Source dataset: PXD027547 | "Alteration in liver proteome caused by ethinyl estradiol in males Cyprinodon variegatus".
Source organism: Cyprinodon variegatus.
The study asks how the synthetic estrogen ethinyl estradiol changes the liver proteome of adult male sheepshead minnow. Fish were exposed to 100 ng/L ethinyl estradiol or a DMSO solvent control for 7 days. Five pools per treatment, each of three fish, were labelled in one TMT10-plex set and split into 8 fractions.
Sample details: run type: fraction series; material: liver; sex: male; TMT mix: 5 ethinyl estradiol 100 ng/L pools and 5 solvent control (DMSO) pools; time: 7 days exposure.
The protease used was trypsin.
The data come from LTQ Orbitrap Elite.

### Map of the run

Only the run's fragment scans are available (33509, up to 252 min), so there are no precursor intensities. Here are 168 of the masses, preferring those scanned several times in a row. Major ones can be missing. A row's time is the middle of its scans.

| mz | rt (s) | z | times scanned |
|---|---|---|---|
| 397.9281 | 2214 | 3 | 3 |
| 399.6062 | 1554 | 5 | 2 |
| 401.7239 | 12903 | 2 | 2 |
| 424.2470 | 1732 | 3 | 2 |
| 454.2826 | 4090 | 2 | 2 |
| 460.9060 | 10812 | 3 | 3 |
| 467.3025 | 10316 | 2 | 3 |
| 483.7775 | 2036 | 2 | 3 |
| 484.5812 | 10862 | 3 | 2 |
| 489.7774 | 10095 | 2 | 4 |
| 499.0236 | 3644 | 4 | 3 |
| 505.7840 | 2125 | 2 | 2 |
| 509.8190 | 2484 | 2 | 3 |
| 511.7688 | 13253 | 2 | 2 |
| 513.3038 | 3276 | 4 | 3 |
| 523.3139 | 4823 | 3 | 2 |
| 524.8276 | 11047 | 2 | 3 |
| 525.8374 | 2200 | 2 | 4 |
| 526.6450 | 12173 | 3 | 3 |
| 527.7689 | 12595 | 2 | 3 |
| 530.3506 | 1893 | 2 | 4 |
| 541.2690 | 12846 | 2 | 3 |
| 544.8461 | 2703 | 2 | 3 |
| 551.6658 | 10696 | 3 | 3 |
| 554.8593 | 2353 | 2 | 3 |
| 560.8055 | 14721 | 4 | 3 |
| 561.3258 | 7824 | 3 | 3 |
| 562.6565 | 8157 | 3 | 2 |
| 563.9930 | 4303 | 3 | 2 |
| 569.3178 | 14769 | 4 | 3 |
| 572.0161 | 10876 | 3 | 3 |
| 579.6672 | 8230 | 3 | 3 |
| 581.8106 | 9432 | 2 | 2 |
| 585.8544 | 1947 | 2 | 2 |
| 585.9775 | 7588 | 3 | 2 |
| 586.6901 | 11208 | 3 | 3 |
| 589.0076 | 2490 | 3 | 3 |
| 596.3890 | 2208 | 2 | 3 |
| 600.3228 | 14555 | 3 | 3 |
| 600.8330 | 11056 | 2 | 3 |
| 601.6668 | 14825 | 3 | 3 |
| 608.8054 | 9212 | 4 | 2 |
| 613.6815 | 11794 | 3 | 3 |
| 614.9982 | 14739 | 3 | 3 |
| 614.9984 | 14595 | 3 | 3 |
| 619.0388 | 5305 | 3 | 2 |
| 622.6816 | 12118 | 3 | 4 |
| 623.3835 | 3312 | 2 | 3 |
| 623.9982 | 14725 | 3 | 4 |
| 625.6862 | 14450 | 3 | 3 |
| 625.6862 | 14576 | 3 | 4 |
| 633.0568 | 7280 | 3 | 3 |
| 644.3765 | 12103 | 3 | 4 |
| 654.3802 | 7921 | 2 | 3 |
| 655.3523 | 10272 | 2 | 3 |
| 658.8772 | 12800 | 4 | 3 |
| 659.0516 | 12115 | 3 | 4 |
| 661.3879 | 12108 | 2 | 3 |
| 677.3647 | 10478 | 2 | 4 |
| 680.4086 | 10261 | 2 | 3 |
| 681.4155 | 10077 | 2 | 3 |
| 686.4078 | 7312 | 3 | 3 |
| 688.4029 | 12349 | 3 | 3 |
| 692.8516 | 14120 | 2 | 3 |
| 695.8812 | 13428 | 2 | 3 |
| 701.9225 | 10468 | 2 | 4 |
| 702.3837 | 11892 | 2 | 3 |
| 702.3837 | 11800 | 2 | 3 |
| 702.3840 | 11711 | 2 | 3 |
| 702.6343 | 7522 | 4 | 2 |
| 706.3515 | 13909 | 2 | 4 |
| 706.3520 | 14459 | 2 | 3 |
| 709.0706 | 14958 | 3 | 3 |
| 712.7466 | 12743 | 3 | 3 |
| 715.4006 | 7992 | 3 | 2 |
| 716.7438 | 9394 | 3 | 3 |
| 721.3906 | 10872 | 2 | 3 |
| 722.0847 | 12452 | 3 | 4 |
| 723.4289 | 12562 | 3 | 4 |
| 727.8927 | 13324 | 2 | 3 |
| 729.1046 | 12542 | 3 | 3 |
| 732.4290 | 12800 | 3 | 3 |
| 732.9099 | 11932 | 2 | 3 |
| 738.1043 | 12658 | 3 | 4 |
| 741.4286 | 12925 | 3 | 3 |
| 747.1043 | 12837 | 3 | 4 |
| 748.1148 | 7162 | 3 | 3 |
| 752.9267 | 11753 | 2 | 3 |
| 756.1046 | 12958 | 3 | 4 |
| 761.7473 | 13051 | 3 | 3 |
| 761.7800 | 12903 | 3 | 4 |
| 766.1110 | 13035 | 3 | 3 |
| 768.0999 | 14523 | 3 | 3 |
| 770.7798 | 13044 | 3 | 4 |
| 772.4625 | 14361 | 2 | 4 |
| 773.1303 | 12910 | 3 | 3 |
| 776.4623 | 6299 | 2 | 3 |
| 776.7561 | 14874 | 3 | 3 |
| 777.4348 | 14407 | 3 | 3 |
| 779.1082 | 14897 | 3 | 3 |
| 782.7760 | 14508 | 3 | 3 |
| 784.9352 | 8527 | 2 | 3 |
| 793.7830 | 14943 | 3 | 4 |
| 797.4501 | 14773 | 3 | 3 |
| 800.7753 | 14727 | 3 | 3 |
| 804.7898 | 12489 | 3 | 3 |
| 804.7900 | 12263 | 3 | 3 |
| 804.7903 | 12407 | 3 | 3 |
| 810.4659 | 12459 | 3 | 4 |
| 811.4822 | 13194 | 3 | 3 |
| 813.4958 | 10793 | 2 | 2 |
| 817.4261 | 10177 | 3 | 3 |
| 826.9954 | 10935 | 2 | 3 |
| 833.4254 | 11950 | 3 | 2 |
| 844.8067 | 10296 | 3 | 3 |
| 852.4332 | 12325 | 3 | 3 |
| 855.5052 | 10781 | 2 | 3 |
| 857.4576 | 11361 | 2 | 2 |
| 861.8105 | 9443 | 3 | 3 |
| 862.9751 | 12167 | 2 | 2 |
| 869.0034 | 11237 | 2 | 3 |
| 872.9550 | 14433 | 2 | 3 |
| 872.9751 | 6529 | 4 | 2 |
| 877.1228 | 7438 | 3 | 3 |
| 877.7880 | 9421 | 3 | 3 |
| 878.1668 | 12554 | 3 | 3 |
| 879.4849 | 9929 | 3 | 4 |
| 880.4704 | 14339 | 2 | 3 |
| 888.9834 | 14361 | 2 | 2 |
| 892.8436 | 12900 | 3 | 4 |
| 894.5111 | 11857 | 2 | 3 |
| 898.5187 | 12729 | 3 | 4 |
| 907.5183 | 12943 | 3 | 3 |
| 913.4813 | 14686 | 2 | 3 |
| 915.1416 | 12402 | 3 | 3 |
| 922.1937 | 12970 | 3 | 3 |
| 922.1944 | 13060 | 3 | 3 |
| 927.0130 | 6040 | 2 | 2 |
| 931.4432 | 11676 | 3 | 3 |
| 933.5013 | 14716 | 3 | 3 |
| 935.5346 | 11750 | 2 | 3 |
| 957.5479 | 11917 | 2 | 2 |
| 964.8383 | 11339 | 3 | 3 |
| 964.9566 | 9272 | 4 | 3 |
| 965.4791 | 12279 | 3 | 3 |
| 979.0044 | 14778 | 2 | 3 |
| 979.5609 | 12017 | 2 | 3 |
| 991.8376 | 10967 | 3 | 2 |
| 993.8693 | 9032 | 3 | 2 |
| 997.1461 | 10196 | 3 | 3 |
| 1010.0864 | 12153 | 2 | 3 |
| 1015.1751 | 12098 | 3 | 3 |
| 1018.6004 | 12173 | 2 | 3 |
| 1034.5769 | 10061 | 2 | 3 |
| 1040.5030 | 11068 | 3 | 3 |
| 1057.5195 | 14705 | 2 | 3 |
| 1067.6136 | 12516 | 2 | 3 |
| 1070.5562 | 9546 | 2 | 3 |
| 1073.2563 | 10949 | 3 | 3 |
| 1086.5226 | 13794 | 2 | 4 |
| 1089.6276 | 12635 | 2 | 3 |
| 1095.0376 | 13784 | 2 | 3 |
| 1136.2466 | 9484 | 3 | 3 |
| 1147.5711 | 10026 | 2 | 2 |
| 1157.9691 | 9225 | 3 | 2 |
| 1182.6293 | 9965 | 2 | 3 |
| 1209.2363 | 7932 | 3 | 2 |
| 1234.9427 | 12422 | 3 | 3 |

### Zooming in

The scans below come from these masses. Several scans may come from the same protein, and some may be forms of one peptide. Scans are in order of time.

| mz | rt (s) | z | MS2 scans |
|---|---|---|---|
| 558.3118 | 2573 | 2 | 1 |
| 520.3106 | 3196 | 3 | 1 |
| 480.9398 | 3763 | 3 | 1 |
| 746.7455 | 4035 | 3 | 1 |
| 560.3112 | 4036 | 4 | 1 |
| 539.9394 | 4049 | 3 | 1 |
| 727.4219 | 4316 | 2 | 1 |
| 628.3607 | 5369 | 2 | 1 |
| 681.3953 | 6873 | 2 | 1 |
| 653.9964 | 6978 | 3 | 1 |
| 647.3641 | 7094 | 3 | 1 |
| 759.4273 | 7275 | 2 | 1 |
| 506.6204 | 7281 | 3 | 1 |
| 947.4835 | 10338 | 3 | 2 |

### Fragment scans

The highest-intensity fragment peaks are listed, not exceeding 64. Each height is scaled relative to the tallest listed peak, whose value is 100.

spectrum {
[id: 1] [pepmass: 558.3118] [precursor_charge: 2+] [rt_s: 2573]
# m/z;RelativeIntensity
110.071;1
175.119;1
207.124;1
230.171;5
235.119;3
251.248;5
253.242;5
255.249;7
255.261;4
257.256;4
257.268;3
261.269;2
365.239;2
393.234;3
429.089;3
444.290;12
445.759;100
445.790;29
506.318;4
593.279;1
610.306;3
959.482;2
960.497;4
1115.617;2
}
Putative peptide: (+229.16)-YLPHSGGR (prob. 90%)
From: Ribosomal protein S5 (RPS5, A0A3Q2EK62)
Identified fragments: 110.071 = immonium H, 175.119 = y1, 230.171 = intact tag, 365.239 = a1, 393.234 = b1, 506.318 = b2, 593.279 = y6-17, 610.306 = y6, 1115.617 = precursor

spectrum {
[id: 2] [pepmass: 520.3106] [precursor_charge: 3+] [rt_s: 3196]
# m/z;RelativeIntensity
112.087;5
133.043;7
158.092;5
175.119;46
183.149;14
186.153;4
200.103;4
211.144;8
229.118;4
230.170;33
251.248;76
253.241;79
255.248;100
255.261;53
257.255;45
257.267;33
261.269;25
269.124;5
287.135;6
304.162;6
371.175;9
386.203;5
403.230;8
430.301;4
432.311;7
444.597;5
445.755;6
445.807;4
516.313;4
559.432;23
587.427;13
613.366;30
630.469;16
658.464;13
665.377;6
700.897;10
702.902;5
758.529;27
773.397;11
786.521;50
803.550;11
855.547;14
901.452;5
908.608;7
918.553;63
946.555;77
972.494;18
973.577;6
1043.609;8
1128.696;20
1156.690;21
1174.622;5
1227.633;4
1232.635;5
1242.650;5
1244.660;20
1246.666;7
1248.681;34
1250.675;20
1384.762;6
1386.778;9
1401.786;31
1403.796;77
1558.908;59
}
Putative peptide: (+229.16)-K(+229.16)AQC(+57.02)PIVER (prob. 99%)
From: Ribosomal protein S5 (RPS5, A0A3Q2EK62)
Identified fragments: 112.087 = immonium R-17, 133.043 = immonium C(cam), 158.092 = y1-17, 175.119 = y1, 230.170 = intact tag, 287.135 = y2-17, 304.162 = y2, 371.175 = int. C(+57.02)PI, 386.203 = y3-17, 403.230 = y3, 516.313 = y4, 559.432 = a1, 587.427 = b1, 613.366 = y5, 630.469 = a2, 658.464 = b2, 758.529 = a3, 773.397 = y6, 786.521 = b3, 901.452 = y7, 918.553 = a4, 946.555 = b4, 972.494 = y8, 1043.609 = b5, 1128.696 = a6, 1156.690 = b6, 1558.908 = precursor

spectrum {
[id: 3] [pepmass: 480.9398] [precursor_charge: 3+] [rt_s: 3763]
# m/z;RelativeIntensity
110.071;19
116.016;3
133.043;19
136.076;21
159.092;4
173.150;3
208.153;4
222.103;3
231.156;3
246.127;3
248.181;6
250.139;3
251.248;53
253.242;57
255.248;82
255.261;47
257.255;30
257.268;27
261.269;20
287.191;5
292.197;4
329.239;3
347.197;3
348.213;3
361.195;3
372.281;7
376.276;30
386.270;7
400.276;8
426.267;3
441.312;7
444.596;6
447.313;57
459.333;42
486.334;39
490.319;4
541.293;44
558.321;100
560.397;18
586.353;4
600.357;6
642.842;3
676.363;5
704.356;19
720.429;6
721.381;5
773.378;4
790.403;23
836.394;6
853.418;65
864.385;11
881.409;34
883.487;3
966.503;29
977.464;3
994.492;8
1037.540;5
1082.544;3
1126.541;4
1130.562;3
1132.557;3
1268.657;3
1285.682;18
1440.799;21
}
Putative peptide: (+229.16)-RGDYC(+57.02)LAK(+229.16) (prob. 99%)
From: Staphylococcal nuclease domain-containing protein (A0A3Q2CS05)
Identified fragments: 133.043 = immonium C(cam), 136.076 = immonium Y, 361.195 = b4^2+, 376.276 = y1, 386.270 = b1, 426.267 = b2-17, 447.313 = y2, 541.293 = b3-17, 558.321 = b3, 560.397 = y3, 704.356 = b4-17, 720.429 = y4, 721.381 = b4, 853.418 = a5, 864.385 = b5-17, 881.409 = b5, 883.487 = y5, 966.503 = a6, 977.464 = b6-17, 994.492 = b6, 1037.540 = y7-18, 1440.799 = precursor

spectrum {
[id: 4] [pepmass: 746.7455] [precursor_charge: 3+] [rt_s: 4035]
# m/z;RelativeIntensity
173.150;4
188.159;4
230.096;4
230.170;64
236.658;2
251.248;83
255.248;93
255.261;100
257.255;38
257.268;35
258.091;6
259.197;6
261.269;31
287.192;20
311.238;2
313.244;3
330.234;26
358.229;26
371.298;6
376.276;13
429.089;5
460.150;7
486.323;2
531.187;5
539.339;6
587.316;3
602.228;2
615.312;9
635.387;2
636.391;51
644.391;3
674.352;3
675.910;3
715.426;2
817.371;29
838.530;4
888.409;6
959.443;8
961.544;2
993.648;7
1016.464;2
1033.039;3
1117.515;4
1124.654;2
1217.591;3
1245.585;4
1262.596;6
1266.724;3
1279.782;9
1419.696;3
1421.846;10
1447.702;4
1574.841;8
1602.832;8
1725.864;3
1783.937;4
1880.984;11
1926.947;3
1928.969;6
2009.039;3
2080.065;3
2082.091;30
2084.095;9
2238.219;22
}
Putative peptide: (+229.16)-GAPC(+57.02)SDAAGTQK(+229.16)PYK(+229.16) (prob. 99%)
From: Di-N-acetylchitobiase (A0A3Q2CB40)
Identified fragments: 230.170 = intact tag, 259.197 = a1, 287.192 = b1, 330.234 = a2, 358.229 = b2, 376.276 = y1, 460.150 = int. PC(+57.02)SD, 531.187 = int. PC(+57.02)SDA, 539.339 = y2, 587.316 = a4, 615.312 = b4, 636.391 = y3, 644.391 = int. GTQK(+229.16), 675.910 = y8^2+, 817.371 = b6, 888.409 = b7, 959.443 = b8, 993.648 = y4, 1016.464 = b9, 1117.515 = b10, 1279.782 = y7, 1421.846 = y9, 1574.841 = a12, 1602.832 = b12, 1783.937 = y12, 1880.984 = y13, 2238.219 = precursor

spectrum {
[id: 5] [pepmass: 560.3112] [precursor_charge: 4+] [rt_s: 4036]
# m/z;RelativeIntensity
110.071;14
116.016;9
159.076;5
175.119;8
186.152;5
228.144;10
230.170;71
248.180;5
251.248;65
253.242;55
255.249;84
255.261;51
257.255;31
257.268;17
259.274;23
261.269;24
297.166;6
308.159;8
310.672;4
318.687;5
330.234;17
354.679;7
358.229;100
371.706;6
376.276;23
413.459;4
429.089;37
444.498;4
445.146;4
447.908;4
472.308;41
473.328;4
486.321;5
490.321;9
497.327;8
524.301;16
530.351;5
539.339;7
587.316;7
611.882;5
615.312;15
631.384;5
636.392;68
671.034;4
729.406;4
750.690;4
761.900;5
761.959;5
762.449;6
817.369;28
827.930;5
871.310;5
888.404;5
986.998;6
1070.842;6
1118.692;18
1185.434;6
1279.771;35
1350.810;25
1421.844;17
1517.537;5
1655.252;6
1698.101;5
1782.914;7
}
The same neutral mass as scan 4, at another charge and at about the same time. Shared peaks include scan 4's b4, b6, b7, y1, y2, y3, y7 and y9.
Putative peptide: (+229.16)-GAPC(+57.02)SDAAGTQK(+229.16)PYK(+229.16) (prob. 99%)
From: Di-N-acetylchitobiase (A0A3Q2CB40)
Identified fragments: 230.170 = intact tag, 330.234 = a2, 358.229 = b2, 376.276 = y1, 497.327 = y4^2+, 539.339 = y2, 587.316 = a4, 611.882 = y6^2+, 615.312 = b4, 631.384 = y7-18^2+, 636.392 = y3, 817.369 = b6, 888.404 = b7, 1279.771 = y7, 1350.810 = y8, 1421.844 = y9

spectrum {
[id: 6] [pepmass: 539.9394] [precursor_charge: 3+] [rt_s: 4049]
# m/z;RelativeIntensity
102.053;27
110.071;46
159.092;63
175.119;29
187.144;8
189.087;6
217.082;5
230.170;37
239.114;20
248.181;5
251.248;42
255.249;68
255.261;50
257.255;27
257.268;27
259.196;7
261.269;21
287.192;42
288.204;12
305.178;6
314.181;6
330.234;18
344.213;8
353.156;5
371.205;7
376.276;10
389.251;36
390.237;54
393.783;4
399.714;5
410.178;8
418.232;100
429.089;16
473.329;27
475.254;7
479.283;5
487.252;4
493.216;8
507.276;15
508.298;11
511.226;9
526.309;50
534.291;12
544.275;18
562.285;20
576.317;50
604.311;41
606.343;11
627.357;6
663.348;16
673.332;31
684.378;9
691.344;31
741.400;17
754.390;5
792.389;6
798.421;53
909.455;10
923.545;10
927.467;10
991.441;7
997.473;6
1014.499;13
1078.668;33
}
Putative peptide: (+229.16)-GMWSEGGGTHTIR (prob. 99%)
From: Staphylococcal nuclease domain-containing protein (A0A3Q2CS05)
Identified fragments: 110.071 = immonium H, 159.092 = immonium W, 175.119 = y1, 189.087 = int. SE-28, 217.082 = int. SE, 230.170 = intact tag, 239.114 = int. TH, 259.196 = a1, 287.192 = b1, 288.204 = y2, 305.178 = y5-18^2+, 314.181 = y5^2+, 353.156 = int. GGTH, 371.205 = y7^2+, 389.251 = y3, 390.237 = a2, 399.714 = y8^2+, 418.232 = b2, 508.298 = y4-18, 526.309 = y4, 576.317 = a3, 604.311 = b3, 627.357 = y5, 663.348 = a4, 673.332 = b4-18, 684.378 = y6, 691.344 = b4, 741.400 = y7, 798.421 = y8, 909.455 = y9-18, 927.467 = y9, 991.441 = b8, 997.473 = y10-17, 1014.499 = y10

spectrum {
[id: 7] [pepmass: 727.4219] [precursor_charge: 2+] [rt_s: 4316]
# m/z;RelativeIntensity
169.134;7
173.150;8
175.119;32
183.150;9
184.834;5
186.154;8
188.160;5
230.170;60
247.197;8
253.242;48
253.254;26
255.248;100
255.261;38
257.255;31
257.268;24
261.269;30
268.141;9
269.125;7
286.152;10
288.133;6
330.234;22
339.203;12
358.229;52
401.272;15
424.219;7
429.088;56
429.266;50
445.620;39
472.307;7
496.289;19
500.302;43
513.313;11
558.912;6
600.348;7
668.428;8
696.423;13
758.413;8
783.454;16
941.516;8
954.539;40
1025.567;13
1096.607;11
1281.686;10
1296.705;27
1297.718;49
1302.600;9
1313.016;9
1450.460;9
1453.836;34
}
Putative peptide: (+229.16)-QAAPVSASPLQR (prob. 99%)
From: Staphylococcal nuclease domain-containing protein (A0A3Q2CS05)
Identified fragments: 175.119 = y1, 230.170 = intact tag, 286.152 = y2-17, 330.234 = a1, 339.203 = int. PLQ, 358.229 = b1, 401.272 = a2, 429.266 = b2, 472.307 = a3, 496.289 = y4-17, 500.302 = b3, 513.313 = y4, 600.348 = y5, 668.428 = a5, 696.423 = b5, 758.413 = y7, 783.454 = b6, 941.516 = b8, 954.539 = y9, 1025.567 = y10, 1096.607 = y11, 1453.836 = precursor

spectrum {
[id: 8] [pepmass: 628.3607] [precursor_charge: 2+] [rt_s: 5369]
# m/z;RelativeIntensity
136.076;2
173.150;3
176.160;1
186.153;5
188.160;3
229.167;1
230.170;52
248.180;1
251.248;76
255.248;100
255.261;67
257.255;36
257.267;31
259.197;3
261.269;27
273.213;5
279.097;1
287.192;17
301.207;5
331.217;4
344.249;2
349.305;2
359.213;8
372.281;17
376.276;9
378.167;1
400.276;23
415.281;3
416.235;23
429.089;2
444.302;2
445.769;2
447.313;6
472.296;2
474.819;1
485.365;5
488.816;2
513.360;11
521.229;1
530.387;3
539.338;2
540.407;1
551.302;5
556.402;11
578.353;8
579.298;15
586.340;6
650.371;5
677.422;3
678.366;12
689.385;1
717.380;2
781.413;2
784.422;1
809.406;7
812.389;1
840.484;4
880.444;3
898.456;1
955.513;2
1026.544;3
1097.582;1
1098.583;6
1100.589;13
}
Putative peptide: (+229.16)-ADYVMAK(+229.16) (prob. 99%)
From: Di-N-acetylchitobiase (A0A3Q2CB40)
Identified fragments: 136.076 = immonium Y, 230.170 = intact tag, 273.213 = a1, 301.207 = b1, 376.276 = y1, 416.235 = b2, 447.313 = y2, 551.302 = a3, 578.353 = y3, 579.298 = b3, 650.371 = a4, 677.422 = y4, 678.366 = b4, 781.413 = a5, 809.406 = b5, 840.484 = y5, 880.444 = b6, 955.513 = y6

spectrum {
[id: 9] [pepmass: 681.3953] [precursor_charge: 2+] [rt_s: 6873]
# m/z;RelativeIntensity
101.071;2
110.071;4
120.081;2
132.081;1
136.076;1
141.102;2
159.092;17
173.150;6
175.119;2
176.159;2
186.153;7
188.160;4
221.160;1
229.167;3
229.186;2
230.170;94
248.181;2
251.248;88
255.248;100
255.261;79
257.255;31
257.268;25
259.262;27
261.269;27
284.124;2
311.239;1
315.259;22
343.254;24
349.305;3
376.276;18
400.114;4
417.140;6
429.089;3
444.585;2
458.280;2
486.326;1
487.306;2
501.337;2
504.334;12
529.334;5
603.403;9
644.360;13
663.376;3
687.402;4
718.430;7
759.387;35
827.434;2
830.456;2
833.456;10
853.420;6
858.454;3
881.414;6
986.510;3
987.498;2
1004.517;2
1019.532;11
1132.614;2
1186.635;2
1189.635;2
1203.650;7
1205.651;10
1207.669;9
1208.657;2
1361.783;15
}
Putative peptide: (+229.16)-LWDDVQK(+229.16) (prob. 99%)
From: Di-N-acetylchitobiase (A0A3Q2CB40)
Identified fragments: 101.071 = immonium Q, 159.092 = immonium W, 230.170 = intact tag, 315.259 = a1, 343.254 = b1, 376.276 = y1, 417.140 = int. WDD, 486.326 = y2-18, 487.306 = y2-17, 501.337 = a2, 504.334 = y2, 529.334 = b2, 603.403 = y3, 644.360 = b3, 718.430 = y4, 759.387 = b4, 830.456 = a5, 833.456 = y5, 858.454 = b5, 986.510 = b6, 1019.532 = y6, 1361.783 = precursor

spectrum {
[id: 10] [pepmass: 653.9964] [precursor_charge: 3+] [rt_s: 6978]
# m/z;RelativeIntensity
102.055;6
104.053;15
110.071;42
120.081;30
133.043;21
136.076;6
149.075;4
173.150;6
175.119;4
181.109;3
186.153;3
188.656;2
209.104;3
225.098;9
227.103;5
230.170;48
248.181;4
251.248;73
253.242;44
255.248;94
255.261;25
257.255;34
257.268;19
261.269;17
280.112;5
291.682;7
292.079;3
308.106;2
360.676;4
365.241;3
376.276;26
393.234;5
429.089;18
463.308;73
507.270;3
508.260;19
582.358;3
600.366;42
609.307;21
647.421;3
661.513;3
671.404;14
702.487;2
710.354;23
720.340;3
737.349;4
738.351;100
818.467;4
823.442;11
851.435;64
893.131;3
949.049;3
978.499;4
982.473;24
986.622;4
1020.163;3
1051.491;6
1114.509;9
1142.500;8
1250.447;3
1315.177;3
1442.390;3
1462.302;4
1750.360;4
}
Putative peptide: (+229.16)-YDTELMC(+57.02)FAHSK(+229.16) (prob. 99%)
From: Di-N-acetylchitobiase (A0A3Q2CB40)
Identified fragments: 102.055 = immonium E, 104.053 = immonium M, 110.071 = immonium H, 120.081 = immonium F, 133.043 = immonium C(cam), 136.076 = immonium Y, 181.109 = int. AH-28, 209.104 = int. AH, 225.098 = int. HS, 230.170 = intact tag, 280.112 = int. C(+57.02)F-28, 291.682 = y3-18^2+, 292.079 = int. MC(+57.02), 308.106 = int. C(+57.02)F, 365.241 = a1, 376.276 = y1, 393.234 = b1, 463.308 = y2, 508.260 = b2, 582.358 = y3-18, 600.366 = y3, 609.307 = b3, 671.404 = y4, 710.354 = a4, 720.340 = b4-18, 738.351 = b4, 818.467 = y5, 823.442 = a5, 851.435 = b5, 978.499 = y6, 982.473 = b6, 1114.509 = a7, 1142.500 = b7

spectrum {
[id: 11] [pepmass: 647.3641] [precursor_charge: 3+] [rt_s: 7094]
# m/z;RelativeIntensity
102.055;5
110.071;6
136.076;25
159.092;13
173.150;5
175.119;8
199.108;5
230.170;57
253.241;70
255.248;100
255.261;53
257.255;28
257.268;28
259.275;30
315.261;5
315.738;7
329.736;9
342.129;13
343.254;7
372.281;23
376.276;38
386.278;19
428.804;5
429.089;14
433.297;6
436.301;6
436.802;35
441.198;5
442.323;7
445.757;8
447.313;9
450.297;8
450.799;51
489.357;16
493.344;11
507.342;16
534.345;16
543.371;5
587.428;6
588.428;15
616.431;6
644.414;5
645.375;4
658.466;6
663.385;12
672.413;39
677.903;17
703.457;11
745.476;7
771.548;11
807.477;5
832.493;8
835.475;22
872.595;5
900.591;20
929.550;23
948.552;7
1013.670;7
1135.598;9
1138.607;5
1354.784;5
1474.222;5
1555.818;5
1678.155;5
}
Putative peptide: (+229.16)-IVTEYLNSQESAK(+229.16) (prob. 99%)
From: Staphylococcal nuclease domain-containing protein (A0A3Q2CS05)
Identified fragments: 102.055 = immonium E, 136.076 = immonium Y, 230.170 = intact tag, 315.261 = a1, 343.254 = b1, 376.276 = y1, 442.323 = b2, 447.313 = y2, 534.345 = y3, 543.371 = b3, 644.414 = a4, 645.375 = y4-18, 663.385 = y4, 672.413 = b4, 807.477 = a5, 835.475 = b5, 948.552 = b6

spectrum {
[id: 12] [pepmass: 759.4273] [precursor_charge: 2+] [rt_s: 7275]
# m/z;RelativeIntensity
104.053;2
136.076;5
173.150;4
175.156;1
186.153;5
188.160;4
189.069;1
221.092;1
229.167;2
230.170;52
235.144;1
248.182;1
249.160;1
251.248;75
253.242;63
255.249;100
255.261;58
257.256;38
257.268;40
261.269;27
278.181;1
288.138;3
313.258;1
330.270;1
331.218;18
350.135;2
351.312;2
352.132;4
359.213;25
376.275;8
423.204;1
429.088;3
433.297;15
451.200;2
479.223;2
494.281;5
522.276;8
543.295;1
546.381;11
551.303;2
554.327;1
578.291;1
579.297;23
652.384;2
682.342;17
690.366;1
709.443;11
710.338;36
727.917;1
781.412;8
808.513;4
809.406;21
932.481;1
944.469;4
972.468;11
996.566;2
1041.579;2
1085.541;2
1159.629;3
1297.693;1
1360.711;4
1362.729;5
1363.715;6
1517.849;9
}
Putative peptide: (+229.16)-EYGMVYLGK(+229.16) (prob. 99%)
From: Staphylococcal nuclease domain-containing protein (A0A3Q2CS05)
Identified fragments: 104.053 = immonium M, 136.076 = immonium Y, 230.170 = intact tag, 288.138 = int. GMV, 331.218 = a1, 352.132 = int. YGM, 359.213 = b1, 376.275 = y1, 433.297 = y2, 451.200 = int. YGMV, 494.281 = a2, 522.276 = b2, 546.381 = y3, 551.303 = a3, 579.297 = b3, 682.342 = a4, 709.443 = y4, 710.338 = b4, 781.412 = a5, 808.513 = y5, 809.406 = b5, 944.469 = a6, 972.468 = b6, 996.566 = y7, 1159.629 = y8, 1517.849 = precursor

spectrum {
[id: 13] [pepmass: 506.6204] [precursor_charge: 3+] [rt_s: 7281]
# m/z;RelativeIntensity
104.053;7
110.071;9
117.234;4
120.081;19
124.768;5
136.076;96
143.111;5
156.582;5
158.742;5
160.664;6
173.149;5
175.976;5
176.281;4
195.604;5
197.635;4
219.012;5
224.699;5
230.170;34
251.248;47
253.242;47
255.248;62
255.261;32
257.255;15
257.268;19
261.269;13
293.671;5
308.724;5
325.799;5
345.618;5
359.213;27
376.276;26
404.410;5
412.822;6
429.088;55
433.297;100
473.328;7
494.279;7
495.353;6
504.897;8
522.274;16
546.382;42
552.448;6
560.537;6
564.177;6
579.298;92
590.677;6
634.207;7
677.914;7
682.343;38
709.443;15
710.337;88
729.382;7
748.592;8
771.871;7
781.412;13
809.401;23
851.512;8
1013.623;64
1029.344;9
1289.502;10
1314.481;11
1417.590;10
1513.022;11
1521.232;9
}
The same neutral mass as scan 12, at another charge and at about the same time. Recurring here: scan 12's b2, b3, b4, b5, y1, y2, y3 and y4.
Putative peptide: (+229.16)-EYGMVYLGK(+229.16) (prob. 99%)
From: Staphylococcal nuclease domain-containing protein (A0A3Q2CS05)
Identified fragments: 104.053 = immonium M, 136.076 = immonium Y, 230.170 = intact tag, 359.213 = b1, 376.276 = y1, 433.297 = y2, 494.279 = a2, 522.274 = b2, 546.382 = y3, 579.298 = b3, 682.343 = a4, 709.443 = y4, 710.337 = b4, 781.412 = a5, 809.401 = b5

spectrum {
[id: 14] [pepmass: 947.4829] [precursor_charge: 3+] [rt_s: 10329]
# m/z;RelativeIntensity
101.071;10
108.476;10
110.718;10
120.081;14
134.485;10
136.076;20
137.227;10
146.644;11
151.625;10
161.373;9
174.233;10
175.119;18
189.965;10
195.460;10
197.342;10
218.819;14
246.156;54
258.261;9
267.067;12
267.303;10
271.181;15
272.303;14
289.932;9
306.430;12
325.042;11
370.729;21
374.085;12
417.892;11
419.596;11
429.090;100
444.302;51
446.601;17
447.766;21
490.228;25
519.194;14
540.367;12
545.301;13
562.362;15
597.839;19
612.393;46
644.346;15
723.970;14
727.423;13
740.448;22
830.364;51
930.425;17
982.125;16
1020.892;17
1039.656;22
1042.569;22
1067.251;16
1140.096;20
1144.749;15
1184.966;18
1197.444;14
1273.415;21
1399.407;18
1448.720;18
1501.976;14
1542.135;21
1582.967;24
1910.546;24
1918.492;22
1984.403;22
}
Putative peptide: (+229.16)-TLPAQATEYTFAFIQVPQDEDAR (prob. 90%)
From: Staphylococcal nuclease domain-containing protein (A0A3Q2CS05)
Identified fragments: 101.071 = immonium Q, 120.081 = immonium F, 136.076 = immonium Y, 175.119 = y1, 246.156 = y2, 444.302 = b2, 490.228 = y4, 612.393 = b4, 740.448 = b5, 830.364 = y7

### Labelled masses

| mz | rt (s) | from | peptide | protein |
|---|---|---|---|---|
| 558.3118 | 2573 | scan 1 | (+229.16)-YLPHSGGR | RPS5 |
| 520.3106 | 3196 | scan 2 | (+229.16)-K(+229.16)AQC(+57.02)PIVER | RPS5 |
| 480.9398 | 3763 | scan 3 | (+229.16)-RGDYC(+57.02)LAK(+229.16) | Staphylococcal nuclease domain-containing protein (A0A3Q2CS05) |
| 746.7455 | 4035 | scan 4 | (+229.16)-GAPC(+57.02)SDAAGTQK(+229.16)PYK(+229.16) | Di-N-acetylchitobiase (A0A3Q2CB40) |
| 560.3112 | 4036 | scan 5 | (+229.16)-GAPC(+57.02)SDAAGTQK(+229.16)PYK(+229.16) | Di-N-acetylchitobiase (A0A3Q2CB40) |
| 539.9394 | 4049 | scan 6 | (+229.16)-GMWSEGGGTHTIR | Staphylococcal nuclease domain-containing protein (A0A3Q2CS05) |
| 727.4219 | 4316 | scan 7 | (+229.16)-QAAPVSASPLQR | Staphylococcal nuclease domain-containing protein (A0A3Q2CS05) |
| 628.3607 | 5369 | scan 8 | (+229.16)-ADYVMAK(+229.16) | Di-N-acetylchitobiase (A0A3Q2CB40) |
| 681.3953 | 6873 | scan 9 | (+229.16)-LWDDVQK(+229.16) | Di-N-acetylchitobiase (A0A3Q2CB40) |
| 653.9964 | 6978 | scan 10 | (+229.16)-YDTELMC(+57.02)FAHSK(+229.16) | Di-N-acetylchitobiase (A0A3Q2CB40) |
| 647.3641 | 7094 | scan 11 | (+229.16)-IVTEYLNSQESAK(+229.16) | Staphylococcal nuclease domain-containing protein (A0A3Q2CS05) |
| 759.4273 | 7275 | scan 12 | (+229.16)-EYGMVYLGK(+229.16) | Staphylococcal nuclease domain-containing protein (A0A3Q2CS05) |
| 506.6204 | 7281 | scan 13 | (+229.16)-EYGMVYLGK(+229.16) | Staphylococcal nuclease domain-containing protein (A0A3Q2CS05) |
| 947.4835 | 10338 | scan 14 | (+229.16)-TLPAQATEYTFAFIQVPQDEDAR | Staphylococcal nuclease domain-containing protein (A0A3Q2CS05) |

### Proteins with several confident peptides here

- Scans 1 and 2: 2 peptides of Ribosomal protein S5 (RPS5, A0A3Q2EK62). These scans cover residues 64-71 and 79-87 of its 175 residues.
- Scans 3, 6, 7, 11, 12, 13 and 14: 6 peptides of Staphylococcal nuclease domain-containing protein (A0A3Q2CS05). These scans cover residues 9-20, 107-115, 162-174, 733-740, 789-811 and 875-887 of its 911 residues.
- Scans 4, 5, 8, 9 and 10: 4 peptides of Di-N-acetylchitobiase (A0A3Q2CB40). These scans cover residues 72-83, 263-277, 292-298 and 326-332 of its 370 residues.